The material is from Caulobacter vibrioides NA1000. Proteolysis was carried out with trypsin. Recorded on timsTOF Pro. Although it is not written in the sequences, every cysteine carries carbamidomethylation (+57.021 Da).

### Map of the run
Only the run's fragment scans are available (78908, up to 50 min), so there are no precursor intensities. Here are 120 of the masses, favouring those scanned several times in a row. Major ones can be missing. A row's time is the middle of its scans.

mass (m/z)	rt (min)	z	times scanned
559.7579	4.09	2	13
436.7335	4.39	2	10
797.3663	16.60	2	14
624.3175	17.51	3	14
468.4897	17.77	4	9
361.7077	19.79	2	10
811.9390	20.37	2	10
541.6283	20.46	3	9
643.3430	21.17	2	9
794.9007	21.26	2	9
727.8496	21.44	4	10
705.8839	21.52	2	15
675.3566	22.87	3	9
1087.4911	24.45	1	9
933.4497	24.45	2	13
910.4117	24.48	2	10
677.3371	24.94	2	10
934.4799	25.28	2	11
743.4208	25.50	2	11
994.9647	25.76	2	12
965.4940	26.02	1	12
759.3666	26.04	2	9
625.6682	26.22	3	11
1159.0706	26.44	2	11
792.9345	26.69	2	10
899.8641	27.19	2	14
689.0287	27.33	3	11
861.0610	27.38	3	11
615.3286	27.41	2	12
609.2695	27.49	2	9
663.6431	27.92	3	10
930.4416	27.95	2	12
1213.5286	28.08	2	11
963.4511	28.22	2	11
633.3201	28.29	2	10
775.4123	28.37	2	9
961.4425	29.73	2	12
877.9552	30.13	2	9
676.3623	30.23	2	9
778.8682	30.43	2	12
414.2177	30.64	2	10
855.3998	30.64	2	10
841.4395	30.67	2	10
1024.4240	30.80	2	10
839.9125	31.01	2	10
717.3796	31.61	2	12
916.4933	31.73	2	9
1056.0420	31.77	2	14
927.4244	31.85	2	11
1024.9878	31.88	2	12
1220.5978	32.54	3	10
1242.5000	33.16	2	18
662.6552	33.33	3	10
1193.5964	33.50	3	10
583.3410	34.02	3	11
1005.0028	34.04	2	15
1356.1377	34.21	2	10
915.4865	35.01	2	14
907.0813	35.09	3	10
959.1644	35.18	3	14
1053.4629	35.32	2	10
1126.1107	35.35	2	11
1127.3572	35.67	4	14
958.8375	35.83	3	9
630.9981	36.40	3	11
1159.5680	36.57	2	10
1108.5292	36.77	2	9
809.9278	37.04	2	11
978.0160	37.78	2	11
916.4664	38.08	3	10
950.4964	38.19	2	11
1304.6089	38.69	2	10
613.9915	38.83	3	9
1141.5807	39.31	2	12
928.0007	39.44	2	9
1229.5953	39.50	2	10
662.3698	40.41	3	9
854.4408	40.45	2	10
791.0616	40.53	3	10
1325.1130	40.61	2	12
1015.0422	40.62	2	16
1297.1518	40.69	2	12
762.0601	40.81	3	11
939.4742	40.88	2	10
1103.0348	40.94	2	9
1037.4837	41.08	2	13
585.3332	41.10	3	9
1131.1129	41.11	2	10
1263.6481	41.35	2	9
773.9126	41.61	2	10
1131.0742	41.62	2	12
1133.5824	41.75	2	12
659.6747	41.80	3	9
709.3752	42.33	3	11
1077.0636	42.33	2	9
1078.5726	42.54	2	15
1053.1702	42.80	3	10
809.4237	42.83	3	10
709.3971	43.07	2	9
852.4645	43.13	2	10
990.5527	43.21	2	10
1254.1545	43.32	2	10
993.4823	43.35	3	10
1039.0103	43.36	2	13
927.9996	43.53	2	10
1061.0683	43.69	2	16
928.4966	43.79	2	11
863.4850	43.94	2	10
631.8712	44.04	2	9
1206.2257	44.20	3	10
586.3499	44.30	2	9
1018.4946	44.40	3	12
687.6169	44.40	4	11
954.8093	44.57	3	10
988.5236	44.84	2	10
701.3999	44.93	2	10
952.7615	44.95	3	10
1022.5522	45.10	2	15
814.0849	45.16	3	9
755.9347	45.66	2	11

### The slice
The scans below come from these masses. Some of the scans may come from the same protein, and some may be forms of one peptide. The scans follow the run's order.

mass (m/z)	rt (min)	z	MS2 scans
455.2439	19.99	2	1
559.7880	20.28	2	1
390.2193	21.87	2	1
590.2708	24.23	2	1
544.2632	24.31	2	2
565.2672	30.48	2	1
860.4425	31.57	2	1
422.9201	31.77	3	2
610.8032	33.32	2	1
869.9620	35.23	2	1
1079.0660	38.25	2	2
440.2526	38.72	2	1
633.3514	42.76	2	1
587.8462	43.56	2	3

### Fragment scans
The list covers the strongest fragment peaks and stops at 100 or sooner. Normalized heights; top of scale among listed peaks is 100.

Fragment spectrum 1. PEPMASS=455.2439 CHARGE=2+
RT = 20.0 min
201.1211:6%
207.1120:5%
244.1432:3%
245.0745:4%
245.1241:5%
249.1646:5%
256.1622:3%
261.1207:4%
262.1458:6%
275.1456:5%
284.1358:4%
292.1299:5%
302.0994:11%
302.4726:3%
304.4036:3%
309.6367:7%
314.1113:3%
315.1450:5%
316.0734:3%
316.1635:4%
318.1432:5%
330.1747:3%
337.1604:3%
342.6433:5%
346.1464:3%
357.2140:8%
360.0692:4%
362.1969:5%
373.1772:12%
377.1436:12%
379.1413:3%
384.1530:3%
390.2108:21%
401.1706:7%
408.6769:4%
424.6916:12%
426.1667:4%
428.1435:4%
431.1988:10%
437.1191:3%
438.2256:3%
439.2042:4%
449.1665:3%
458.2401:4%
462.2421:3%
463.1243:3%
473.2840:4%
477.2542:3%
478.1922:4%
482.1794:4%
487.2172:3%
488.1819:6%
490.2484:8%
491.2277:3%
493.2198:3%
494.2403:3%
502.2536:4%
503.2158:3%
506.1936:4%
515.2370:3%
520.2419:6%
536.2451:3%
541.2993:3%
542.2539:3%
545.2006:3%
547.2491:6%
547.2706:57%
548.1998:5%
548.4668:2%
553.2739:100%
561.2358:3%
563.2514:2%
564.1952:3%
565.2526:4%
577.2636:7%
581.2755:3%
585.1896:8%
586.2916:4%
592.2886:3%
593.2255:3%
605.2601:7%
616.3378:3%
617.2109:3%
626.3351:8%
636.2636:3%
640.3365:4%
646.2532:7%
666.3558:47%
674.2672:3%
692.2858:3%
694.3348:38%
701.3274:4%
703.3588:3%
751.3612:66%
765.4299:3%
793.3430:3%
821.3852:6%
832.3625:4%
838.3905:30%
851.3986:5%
Proposed peptide: SGVIYAGSR
Confidence: near certain
Source protein: DNA helicase RecQ (CCNA_03578, A0A0H3CDG4)
Interpreted peaks:
y5+	553.27
y6+	666.36
y4+	390.21
y4-NH3+	373.18
b4+	357.21
internal-YAG	292.13
y2-NH3+	245.12
y2-H2O+	244.14
y7+	765.43
y5-NH3+	536.25
Probable co-eluting peptide: ASGFGDEVK, 2+, precursor 455.22. Ions: y4+ 490.25, y5+ 547.27, y7+ 751.36, y8+ 838.39

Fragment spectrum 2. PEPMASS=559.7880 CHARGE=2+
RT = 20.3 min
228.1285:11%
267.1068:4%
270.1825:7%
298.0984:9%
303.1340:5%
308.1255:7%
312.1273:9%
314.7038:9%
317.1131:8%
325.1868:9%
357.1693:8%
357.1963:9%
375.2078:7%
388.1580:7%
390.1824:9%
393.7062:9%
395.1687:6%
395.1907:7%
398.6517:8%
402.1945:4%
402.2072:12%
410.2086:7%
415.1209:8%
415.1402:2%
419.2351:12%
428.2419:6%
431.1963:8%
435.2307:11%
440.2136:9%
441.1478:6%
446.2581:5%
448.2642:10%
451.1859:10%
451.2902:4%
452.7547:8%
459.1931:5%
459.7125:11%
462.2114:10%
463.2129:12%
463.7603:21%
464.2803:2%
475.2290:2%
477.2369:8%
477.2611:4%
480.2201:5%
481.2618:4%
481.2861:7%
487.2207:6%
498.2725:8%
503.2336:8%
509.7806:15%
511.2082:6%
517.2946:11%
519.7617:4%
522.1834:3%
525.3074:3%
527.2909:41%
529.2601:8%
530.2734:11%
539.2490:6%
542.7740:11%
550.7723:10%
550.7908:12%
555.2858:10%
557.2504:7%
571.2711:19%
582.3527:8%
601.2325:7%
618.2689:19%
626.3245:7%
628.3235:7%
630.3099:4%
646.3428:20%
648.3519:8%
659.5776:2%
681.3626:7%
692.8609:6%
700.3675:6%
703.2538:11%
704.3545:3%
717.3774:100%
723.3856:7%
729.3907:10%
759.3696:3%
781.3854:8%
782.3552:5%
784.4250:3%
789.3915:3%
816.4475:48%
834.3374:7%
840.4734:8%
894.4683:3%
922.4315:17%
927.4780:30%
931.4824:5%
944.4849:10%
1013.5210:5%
Proposed peptide: SSQVAEADAIK
Confidence: near certain
Source protein: Long-chain-fatty-acid--CoA ligase (CCNA_03292, A0A0H3CCX6)
Interpreted peaks:
y7+	717.38
y8+	816.45
y9-NH3+	927.48
y6+	646.34
prec-H2O++	550.79
y5+	517.29
y6-H2O+	628.32
y4-H2O+	428.24
y4+	446.26
y10-H2O+	1013.52
b3+	303.13
b4+	402.19

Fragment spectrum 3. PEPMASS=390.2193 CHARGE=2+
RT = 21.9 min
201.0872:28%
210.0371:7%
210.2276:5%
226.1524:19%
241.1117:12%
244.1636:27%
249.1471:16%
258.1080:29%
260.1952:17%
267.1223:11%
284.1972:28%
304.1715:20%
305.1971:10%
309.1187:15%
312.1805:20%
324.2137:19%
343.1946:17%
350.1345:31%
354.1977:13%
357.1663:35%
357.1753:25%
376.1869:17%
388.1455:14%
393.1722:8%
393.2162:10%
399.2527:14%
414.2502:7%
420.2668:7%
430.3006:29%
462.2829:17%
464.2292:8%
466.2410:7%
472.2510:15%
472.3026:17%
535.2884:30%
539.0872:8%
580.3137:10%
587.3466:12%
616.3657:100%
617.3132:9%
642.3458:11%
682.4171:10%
Proposed peptide: YGEAVLK
Confidence: likely
Source protein: DNA helicase RecQ (CCNA_03578, A0A0H3CDG4), if the peptide is right
Interpreted peaks:
y6+	616.37
b3+	350.13
y4+	430.30
internal-GEA	258.11
internal-AVL	284.20
internal-GEAV	357.18
y2+	260.20

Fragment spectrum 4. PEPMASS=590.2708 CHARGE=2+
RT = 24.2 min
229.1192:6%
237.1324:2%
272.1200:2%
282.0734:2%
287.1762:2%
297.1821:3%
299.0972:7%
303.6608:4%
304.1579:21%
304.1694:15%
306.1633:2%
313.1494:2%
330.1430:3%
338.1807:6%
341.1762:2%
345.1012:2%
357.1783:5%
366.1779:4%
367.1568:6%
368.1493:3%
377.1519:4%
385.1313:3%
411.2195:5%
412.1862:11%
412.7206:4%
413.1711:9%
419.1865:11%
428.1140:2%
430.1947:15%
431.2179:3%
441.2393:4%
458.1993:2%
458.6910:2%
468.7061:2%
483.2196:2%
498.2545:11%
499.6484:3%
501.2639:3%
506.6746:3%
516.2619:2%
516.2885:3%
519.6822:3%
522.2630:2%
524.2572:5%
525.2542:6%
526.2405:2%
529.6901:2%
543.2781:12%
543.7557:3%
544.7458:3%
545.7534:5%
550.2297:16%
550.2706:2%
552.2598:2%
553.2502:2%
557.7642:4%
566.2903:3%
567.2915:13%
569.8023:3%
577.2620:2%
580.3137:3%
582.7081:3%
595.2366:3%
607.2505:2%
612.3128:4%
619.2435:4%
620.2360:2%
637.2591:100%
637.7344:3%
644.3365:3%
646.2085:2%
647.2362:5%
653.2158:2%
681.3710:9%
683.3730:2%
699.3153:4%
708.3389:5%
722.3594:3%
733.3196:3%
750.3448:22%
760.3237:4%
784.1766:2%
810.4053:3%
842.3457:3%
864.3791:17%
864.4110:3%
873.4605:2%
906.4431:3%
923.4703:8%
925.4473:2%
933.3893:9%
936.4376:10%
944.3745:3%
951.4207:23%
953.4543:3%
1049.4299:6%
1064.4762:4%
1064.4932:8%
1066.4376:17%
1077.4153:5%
Proposed peptide: LDSNISMDER
Confidence: near certain
Source protein: DNA helicase RecQ (CCNA_03578, A0A0H3CDG4)
Interpreted peaks:
y5+	637.26
y8+	951.42
y6+	750.34
y2+	304.16
y7+	864.38
y9+	1066.44
y4+	550.23
b4+	430.19
b5+	543.28
y3+	419.19
b4-H2O+	412.19
b4-NH3+	413.17
y9-NH3+	1049.43
y6-NH3++	367.16
b2+	229.12
y5-H2O+	619.24
y6-NH3+	733.32
b5-NH3+	526.24
y5-NH3+	620.24

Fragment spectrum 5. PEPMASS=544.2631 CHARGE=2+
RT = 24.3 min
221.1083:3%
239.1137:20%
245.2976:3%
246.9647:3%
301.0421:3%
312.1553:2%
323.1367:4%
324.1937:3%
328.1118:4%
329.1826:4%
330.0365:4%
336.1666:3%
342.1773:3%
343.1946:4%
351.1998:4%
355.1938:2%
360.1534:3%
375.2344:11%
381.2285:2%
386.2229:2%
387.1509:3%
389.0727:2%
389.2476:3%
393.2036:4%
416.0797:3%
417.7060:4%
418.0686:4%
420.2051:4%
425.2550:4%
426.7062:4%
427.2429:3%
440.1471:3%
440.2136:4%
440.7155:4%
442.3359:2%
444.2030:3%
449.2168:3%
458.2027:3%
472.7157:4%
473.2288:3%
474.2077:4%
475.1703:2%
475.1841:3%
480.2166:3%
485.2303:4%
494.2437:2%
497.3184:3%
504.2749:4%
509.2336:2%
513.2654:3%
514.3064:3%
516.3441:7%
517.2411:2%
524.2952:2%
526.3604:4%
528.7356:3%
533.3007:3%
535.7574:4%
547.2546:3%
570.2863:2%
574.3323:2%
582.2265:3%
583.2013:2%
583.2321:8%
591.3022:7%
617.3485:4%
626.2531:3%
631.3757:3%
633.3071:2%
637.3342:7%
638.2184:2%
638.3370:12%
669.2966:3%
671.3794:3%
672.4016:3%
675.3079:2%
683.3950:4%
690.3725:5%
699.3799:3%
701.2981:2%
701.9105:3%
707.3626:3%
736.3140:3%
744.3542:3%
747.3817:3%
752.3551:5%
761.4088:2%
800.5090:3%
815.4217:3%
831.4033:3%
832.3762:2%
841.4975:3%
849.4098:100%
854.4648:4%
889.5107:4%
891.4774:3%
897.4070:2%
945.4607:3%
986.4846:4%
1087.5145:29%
Proposed peptide: THPDFDLSR
Confidence: near certain
Source protein: Uncharacterized protein (CCNA_00906, A0A0H3C6S5)
Interpreted peaks:
y7+	849.41
prec+	1087.51
b2+	239.11
y3+	375.23
y5+	637.33
y6+	752.36
y8-NH3++	485.23
internal-PDF	360.15
b3+	336.17
internal-PDFD	475.18
y7-H2O+	831.40
y7-NH3+	832.38

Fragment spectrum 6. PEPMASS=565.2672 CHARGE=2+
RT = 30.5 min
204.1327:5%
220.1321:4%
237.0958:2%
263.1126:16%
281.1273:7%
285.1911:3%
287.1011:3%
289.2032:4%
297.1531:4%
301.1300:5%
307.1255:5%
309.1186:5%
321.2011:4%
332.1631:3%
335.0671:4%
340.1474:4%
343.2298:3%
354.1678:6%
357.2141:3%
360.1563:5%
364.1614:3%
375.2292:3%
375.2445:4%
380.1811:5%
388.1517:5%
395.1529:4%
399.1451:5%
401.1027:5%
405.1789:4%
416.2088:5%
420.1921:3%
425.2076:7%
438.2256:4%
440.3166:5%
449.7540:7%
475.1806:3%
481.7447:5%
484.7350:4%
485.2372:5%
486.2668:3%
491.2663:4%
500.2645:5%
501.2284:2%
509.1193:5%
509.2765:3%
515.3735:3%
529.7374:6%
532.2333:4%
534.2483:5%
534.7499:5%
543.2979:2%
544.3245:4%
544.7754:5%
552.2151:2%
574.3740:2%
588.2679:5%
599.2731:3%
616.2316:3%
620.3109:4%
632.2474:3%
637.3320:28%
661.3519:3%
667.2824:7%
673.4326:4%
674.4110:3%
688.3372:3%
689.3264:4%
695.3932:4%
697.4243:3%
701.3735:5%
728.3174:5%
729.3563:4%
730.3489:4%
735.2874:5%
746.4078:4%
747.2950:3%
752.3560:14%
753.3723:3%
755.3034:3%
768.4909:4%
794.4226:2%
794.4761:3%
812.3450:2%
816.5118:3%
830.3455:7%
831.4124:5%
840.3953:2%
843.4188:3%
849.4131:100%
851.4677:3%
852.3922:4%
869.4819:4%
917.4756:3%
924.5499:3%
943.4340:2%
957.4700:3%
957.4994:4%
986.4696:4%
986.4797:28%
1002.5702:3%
Relative to scan 5, the neutral mass is about 42.01 Da heavier. Shared peaks include scan 5's y3+, y5+, y6+ and y7+. Moved by the same mass: that scan's b2+ to 281.13.
Proposed peptide: (ac)-THPDFDLSR
Confidence: near certain
Source protein: Uncharacterized protein (CCNA_00906, A0A0H3C6S5)
Interpreted peaks:
y7+	849.41
y5+	637.33
b2-H2O+	263.11
y6+	752.36
y7++	425.21
b2+	281.13
internal-PDFDL	588.27
y7-H2O+	831.41
y7-H2O++	416.21
y8-H2O++ isotope	485.24
internal-PDF	360.16
y8-H2O++	484.74
y5-NH3+	620.31
y8+	986.47
internal-PDFD	475.18
y3+	375.23
b6+	755.30

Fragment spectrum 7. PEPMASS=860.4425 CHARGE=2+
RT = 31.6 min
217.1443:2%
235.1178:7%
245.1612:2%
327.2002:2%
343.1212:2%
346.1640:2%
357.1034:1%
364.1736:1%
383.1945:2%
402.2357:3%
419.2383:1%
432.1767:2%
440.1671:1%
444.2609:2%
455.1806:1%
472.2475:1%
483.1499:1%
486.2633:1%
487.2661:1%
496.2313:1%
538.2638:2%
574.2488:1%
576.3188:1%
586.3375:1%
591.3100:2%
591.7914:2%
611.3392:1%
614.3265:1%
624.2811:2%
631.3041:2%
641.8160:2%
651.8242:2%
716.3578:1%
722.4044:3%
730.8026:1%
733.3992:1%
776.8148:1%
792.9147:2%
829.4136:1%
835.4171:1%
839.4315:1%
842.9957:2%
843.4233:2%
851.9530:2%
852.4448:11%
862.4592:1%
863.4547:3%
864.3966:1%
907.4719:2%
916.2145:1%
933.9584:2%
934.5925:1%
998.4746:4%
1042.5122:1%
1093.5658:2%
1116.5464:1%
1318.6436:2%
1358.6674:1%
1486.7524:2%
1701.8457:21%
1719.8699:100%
Proposed peptide: HPFNIIYSSGTTGTPK
Confidence: very likely
Source protein: Long-chain-fatty-acid--CoA ligase (CCNA_03292, A0A0H3CCX6)
Interpreted peaks:
prec+	1719.87
b2+	235.12
y10+	998.47
y4+	402.24
b6+	722.40
y11-H2O+	1093.57
b5-H2O+	591.31
b12+	1318.64
y3-H2O+	327.20
b4+	496.23
y9+	835.42
b3-H2O+	364.17
b9-NH3+	1042.51
b10+	1116.55

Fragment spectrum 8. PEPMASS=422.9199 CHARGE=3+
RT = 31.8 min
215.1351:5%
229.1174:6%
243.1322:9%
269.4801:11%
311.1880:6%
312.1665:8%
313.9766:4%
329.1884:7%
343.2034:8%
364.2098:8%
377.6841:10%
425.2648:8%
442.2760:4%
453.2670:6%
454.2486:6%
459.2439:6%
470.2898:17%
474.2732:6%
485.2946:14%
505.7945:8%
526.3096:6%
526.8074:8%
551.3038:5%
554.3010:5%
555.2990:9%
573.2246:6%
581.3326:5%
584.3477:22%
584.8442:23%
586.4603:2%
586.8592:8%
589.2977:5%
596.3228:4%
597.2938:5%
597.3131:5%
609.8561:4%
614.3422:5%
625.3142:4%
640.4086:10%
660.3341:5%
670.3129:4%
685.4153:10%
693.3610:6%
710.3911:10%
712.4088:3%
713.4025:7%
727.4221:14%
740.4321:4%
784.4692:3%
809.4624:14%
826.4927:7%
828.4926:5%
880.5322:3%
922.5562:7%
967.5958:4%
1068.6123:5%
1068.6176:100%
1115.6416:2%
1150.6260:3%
Proposed peptide: VVELVLERPGR
Confidence: very likely
Source protein: DNA helicase RecQ (CCNA_03578, A0A0H3CDG4)
Interpreted peaks:
y9+	1068.62
y10++ isotope	584.84
y10++	584.35
y8++	470.29
y4+	485.29
y6+	727.42
y7-NH3+	809.46
y6-NH3+	710.39
internal-EL	243.13
y6++	364.21
y3-NH3+	312.17
y8-NH3+	922.56
y3+	329.19
y7+	826.49
internal-VE	229.12
y5-NH3+	597.31
y5+	614.34
y5-H2O+	596.32

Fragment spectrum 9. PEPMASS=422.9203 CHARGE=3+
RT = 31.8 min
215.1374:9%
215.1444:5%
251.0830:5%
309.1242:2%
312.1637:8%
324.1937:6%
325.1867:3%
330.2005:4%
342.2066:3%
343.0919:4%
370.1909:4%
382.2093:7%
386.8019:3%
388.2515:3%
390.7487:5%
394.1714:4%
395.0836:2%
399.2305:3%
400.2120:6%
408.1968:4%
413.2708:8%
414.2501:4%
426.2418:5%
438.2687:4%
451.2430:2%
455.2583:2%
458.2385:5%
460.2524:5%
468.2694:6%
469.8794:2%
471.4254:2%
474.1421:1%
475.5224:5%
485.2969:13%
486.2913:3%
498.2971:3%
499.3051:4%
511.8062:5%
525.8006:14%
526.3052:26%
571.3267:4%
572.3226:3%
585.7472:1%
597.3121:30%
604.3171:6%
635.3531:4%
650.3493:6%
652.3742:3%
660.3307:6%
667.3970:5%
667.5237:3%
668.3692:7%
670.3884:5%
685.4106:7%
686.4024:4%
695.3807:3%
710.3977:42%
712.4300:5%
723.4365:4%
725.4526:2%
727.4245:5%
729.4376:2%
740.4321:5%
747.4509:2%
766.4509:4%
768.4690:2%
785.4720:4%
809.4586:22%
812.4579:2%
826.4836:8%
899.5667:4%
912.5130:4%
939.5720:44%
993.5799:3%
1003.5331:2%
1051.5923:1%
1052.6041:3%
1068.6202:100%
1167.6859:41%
Same precursor as scan 8 and at about the same time. The peaks in common include scan 8's y4+, y6+, y7+ and y9+.
Proposed peptide: VVELVLERPGR
Confidence: near certain
Source protein: DNA helicase RecQ (CCNA_03578, A0A0H3CDG4)
Interpreted peaks:
y9+	1068.62
y8+	939.57
y6-NH3+	710.40
y10+	1167.69
y5-NH3+	597.31
y9-NH3++	526.31
y7-NH3+	809.46
y9-H2O++	525.80
y4+	485.30
y3-NH3+	312.16
y7+	826.48
y4-NH3+	468.27
y6+	727.42
y9-NH3+	1051.59

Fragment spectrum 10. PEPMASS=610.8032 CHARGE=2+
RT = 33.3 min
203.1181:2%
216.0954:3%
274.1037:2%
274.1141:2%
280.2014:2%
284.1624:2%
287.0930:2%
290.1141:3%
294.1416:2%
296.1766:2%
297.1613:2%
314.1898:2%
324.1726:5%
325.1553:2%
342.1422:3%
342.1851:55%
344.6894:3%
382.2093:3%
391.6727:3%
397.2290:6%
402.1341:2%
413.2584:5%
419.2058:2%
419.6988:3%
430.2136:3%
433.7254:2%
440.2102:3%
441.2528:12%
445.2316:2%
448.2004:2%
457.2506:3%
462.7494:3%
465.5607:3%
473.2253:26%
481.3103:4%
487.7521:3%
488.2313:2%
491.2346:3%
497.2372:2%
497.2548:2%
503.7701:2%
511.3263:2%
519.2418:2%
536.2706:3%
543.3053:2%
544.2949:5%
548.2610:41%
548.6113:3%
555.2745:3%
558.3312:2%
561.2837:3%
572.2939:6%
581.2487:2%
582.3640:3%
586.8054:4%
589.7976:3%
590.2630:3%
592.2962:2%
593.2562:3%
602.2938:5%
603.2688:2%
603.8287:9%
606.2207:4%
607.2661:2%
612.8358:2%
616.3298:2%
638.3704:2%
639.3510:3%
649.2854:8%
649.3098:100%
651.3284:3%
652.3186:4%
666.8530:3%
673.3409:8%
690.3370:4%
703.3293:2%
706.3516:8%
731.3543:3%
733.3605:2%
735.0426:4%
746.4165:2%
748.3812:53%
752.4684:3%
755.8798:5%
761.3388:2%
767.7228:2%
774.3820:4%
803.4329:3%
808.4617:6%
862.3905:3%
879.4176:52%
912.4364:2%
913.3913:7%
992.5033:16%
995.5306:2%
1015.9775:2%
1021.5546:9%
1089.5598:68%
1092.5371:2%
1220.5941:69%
Proposed peptide: MPIMVTGGVCR
Confidence: near certain
Source protein: NADH-dependent flavin oxidoreductase (CCNA_03179, A0A0H3CAY7)
Interpreted peaks:
y6+	649.31
prec+	1220.59
y10+	1089.56
b3+	342.19
y7+	748.38
y8+	879.42
y5+	548.26
b4+	473.23
y9+	992.50
internal-PIMV	441.25
b6+	673.34
b5+	572.29
a5+	544.29
prec-NH3++	602.29
b3-H2O+	324.17
y8++	440.21
y9-H2O++	487.75
y8-NH3+	862.39
y7-NH3+	731.35
y4+	491.23
y10-H2O++	536.27
a3+	314.19
a4+	445.23
y6++	325.16

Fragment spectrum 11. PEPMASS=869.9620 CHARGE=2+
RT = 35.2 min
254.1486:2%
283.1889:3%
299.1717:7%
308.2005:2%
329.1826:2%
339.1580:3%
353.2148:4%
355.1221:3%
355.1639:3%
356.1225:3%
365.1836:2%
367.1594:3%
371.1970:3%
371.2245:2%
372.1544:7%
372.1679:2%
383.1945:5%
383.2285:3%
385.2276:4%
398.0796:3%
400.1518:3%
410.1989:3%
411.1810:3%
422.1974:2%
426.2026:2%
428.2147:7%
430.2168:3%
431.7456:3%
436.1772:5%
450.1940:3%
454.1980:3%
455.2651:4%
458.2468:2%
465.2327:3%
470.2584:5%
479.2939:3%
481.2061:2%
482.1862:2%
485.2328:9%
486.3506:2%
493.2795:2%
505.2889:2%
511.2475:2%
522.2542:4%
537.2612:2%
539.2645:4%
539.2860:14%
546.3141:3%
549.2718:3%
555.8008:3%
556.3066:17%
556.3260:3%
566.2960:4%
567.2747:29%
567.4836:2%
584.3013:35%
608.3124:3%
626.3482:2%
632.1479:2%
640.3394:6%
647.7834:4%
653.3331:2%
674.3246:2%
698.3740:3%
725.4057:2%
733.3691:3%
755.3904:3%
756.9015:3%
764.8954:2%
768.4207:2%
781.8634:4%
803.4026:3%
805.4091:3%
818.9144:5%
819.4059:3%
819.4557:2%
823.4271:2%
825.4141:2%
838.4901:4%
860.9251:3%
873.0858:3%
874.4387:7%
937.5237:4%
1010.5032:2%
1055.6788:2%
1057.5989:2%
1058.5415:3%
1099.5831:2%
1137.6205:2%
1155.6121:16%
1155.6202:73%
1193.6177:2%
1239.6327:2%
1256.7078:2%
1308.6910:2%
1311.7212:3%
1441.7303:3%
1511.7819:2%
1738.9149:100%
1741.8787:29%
Proposed peptide: LNAEGVPALAYHAGLDK
Confidence: near certain
Source protein: DNA helicase RecQ (CCNA_03578, A0A0H3CDG4)
Interpreted peaks:
prec+	1738.91
b6+	584.30
b6-NH3+	567.27
a6+	556.31
y11+	1155.61
b5+	485.23
b3+	299.17
b4+	428.21
y8+	874.44
y6+	640.34
internal-EGVP	383.19
b6-H2O+	566.30
internal-PALA	353.21
b4-NH3+	411.18
b4-H2O+	410.20
y7+	803.40
b11+	1099.58
internal-GVP	254.15
y15+	1511.78
internal-AYH	372.17

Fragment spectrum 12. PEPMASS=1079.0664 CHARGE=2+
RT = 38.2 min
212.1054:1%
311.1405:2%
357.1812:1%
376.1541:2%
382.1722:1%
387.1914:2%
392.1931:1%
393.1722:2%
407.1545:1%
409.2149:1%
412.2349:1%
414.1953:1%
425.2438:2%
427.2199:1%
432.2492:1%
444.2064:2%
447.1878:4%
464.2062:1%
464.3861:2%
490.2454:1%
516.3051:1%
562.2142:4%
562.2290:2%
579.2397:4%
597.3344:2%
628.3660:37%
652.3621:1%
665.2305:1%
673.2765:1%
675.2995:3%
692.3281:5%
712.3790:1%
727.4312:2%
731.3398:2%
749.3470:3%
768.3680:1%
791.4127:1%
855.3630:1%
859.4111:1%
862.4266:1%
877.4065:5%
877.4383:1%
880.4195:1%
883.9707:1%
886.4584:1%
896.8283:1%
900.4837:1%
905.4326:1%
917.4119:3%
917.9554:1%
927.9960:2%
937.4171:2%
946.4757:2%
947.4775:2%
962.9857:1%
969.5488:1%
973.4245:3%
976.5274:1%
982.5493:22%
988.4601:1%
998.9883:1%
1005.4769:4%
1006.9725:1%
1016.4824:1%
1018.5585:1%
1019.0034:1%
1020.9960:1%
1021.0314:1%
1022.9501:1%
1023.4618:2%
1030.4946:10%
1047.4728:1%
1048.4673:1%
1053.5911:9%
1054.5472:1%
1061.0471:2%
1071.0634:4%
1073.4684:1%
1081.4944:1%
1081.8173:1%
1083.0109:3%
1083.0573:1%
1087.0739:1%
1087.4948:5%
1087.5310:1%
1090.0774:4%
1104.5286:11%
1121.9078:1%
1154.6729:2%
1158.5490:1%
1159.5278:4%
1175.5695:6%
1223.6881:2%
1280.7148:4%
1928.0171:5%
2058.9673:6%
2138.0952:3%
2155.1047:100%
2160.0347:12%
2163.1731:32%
Proposed peptide: QTYADLGQGAVAPSAVPVDLGK
Confidence: near certain
Source protein: NADH-dependent flavin oxidoreductase (CCNA_03179, A0A0H3CAY7)
Interpreted peaks:
y6+	628.37
y10+	982.55
b11+	1104.53
y11+	1053.59
b12+	1175.57
y20+	1928.02
b6+	692.33
b8+	877.41
b11-NH3+	1087.49
b5+	579.24
b5-NH3+	562.21
b4-NH3+	447.19
y14+	1280.71
b10+	1005.48
b7+	749.35
b6-NH3+	675.30
b9-NH3+	917.41
b7-H2O+	731.34
y7+	727.43
b3-NH3+	376.15
b3+	393.17
y13+	1223.69
b4+	464.21
b12-NH3+	1158.55
b2-H2O+	212.11
b8-H2O+	859.41
y4+	432.25
internal-DLGQ	414.20

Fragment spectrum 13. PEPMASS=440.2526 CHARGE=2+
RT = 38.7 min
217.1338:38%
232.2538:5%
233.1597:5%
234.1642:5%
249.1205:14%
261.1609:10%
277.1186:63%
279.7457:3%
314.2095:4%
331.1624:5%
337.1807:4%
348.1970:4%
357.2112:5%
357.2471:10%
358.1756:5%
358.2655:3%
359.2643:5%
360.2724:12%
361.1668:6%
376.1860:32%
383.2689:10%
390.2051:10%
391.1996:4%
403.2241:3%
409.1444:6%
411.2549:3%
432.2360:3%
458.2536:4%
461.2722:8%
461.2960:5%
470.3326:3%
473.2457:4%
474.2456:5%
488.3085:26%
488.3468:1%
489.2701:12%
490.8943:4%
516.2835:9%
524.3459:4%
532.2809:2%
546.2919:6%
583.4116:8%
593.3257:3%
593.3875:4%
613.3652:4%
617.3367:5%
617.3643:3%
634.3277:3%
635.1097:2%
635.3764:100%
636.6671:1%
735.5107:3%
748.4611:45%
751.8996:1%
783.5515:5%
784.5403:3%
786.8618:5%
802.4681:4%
Proposed peptide: MLFEVIK
Confidence: near certain
Source protein: NADH-dependent flavin oxidoreductase (CCNA_03179, A0A0H3CAY7)
Interpreted peaks:
y5+	635.38
y6+	748.46
a2+	217.13
internal-FEV	376.19
y4+	488.31
internal-LFEV	489.27
internal-LFE	390.21
y3+	359.26
internal-FEV-H2O	358.18
y5-H2O+	617.36

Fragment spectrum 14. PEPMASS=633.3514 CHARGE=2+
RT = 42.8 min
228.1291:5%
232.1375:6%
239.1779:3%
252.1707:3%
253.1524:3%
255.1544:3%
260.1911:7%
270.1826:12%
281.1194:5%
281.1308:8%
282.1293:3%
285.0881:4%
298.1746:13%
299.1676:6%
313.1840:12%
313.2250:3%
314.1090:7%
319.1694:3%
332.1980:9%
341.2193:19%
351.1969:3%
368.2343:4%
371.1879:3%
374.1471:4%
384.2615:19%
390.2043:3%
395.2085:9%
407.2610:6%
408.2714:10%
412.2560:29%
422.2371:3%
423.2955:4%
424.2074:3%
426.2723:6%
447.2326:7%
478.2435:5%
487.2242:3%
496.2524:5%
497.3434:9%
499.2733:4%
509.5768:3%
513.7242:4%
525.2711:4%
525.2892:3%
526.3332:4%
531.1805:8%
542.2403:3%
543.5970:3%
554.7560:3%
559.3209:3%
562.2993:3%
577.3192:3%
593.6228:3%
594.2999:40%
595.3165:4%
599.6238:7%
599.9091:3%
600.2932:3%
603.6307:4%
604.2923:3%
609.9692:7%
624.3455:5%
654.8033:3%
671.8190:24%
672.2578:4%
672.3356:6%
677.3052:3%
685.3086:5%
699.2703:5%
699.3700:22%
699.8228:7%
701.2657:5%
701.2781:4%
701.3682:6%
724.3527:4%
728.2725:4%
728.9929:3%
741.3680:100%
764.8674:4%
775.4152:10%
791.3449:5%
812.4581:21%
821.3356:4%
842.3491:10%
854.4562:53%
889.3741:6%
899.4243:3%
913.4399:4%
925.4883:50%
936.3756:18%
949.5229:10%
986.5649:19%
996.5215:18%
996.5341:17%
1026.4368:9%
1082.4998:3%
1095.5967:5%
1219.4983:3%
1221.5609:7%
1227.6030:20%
Proposed peptide: LGVAAIFFQSGR
Confidence: near certain
Source protein: DoxX family protein (CCNA_03366, A0A0H3CC51)
Interpreted peaks:
y6+	741.37
y7+	854.46
y8+	925.49
y5+	594.30
b5+	412.26
b4+	341.22
a5+	384.26
y9+	996.52
b3+	270.18
internal-AIF	332.20
y4+	447.23
y2+	232.14
prec-H2O++	624.35
y10+	1095.60
y3+	319.17
a4+	313.23
y6++	371.19
b3-H2O+	252.17

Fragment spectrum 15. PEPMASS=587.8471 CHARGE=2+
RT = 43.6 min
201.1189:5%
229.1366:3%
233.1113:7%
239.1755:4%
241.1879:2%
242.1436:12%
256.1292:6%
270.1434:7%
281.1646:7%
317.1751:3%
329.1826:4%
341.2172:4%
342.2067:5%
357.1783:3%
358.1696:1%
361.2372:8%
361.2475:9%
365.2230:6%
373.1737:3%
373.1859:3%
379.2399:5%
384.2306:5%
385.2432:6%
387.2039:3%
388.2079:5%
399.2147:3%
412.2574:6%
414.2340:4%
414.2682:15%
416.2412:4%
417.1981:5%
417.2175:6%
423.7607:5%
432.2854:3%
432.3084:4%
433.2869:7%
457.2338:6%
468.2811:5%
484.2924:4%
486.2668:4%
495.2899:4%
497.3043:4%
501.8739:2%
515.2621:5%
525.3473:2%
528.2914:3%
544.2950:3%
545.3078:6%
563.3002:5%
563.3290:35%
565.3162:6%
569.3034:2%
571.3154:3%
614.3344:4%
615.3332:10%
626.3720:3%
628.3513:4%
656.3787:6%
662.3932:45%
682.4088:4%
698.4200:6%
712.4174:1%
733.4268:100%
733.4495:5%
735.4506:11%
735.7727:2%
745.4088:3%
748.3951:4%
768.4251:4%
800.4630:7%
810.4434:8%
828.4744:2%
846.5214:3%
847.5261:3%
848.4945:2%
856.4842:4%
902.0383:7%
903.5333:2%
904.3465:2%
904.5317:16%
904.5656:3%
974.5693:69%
Proposed peptide: SLAGLAVMALTK
Confidence: near certain
Source protein: NADH-dependent flavin oxidoreductase (CCNA_03179, A0A0H3CAY7)
Interpreted peaks:
y7+	733.43
y10+	974.57
y6+	662.39
y5+	563.33
y4-H2O+	414.27
y3+	361.25
y5-H2O+	545.31
internal-MALT	417.22
y8++	423.76
internal-GLAV	341.22
b6-H2O+	495.29
b4+	329.18
y4+	432.29
y8+ isotope	847.53
y8+	846.52
y9+	903.53

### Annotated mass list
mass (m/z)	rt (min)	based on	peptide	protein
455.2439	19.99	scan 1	SGVIYAGSR	DNA helicase RecQ (A0A0H3CDG4)
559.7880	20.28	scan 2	SSQVAEADAIK	Long-chain-fatty-acid--CoA ligase (A0A0H3CCX6)
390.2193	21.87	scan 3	YGEAVLK (uncertain)	DNA helicase RecQ (A0A0H3CDG4), if the peptide is right
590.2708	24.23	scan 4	LDSNISMDER	DNA helicase RecQ (A0A0H3CDG4)
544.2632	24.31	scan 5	THPDFDLSR	Uncharacterized protein (A0A0H3C6S5)
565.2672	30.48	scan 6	(ac)-THPDFDLSR	Uncharacterized protein (A0A0H3C6S5)
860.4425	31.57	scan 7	HPFNIIYSSGTTGTPK	Long-chain-fatty-acid--CoA ligase (A0A0H3CCX6)
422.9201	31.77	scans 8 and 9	VVELVLERPGR	DNA helicase RecQ (A0A0H3CDG4)
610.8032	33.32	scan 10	MPIMVTGGVCR	NADH-dependent flavin oxidoreductase (A0A0H3CAY7)
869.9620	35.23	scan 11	LNAEGVPALAYHAGLDK	DNA helicase RecQ (A0A0H3CDG4)
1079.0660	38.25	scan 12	QTYADLGQGAVAPSAVPVDLGK	NADH-dependent flavin oxidoreductase (A0A0H3CAY7)
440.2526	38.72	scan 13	MLFEVIK	NADH-dependent flavin oxidoreductase (A0A0H3CAY7)
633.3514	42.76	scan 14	LGVAAIFFQSGR	DoxX family protein (A0A0H3CC51)
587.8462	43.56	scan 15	SLAGLAVMALTK	NADH-dependent flavin oxidoreductase (A0A0H3CAY7)

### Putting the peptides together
- Scans 1, 4, 8, 9 and 11: 4 peptides of DNA helicase RecQ (CCNA_03578, A0A0H3CDG4). These scans cover residues 95-104, 228-247 and 257-273 of its 615 residues. Scan 3 may belong here too.
- Scans 2 and 7: 2 peptides of Long-chain-fatty-acid--CoA ligase (CCNA_03292, A0A0H3CCX6). These scans cover residues 165-180 and 462-472 of its 517 residues.
- Scans 10, 12, 13 and 15: 4 peptides of NADH-dependent flavin oxidoreductase (CCNA_03179, A0A0H3CAY7). These scans cover residues 113-134, 207-213, 305-315 and 370-381 of its 425 residues.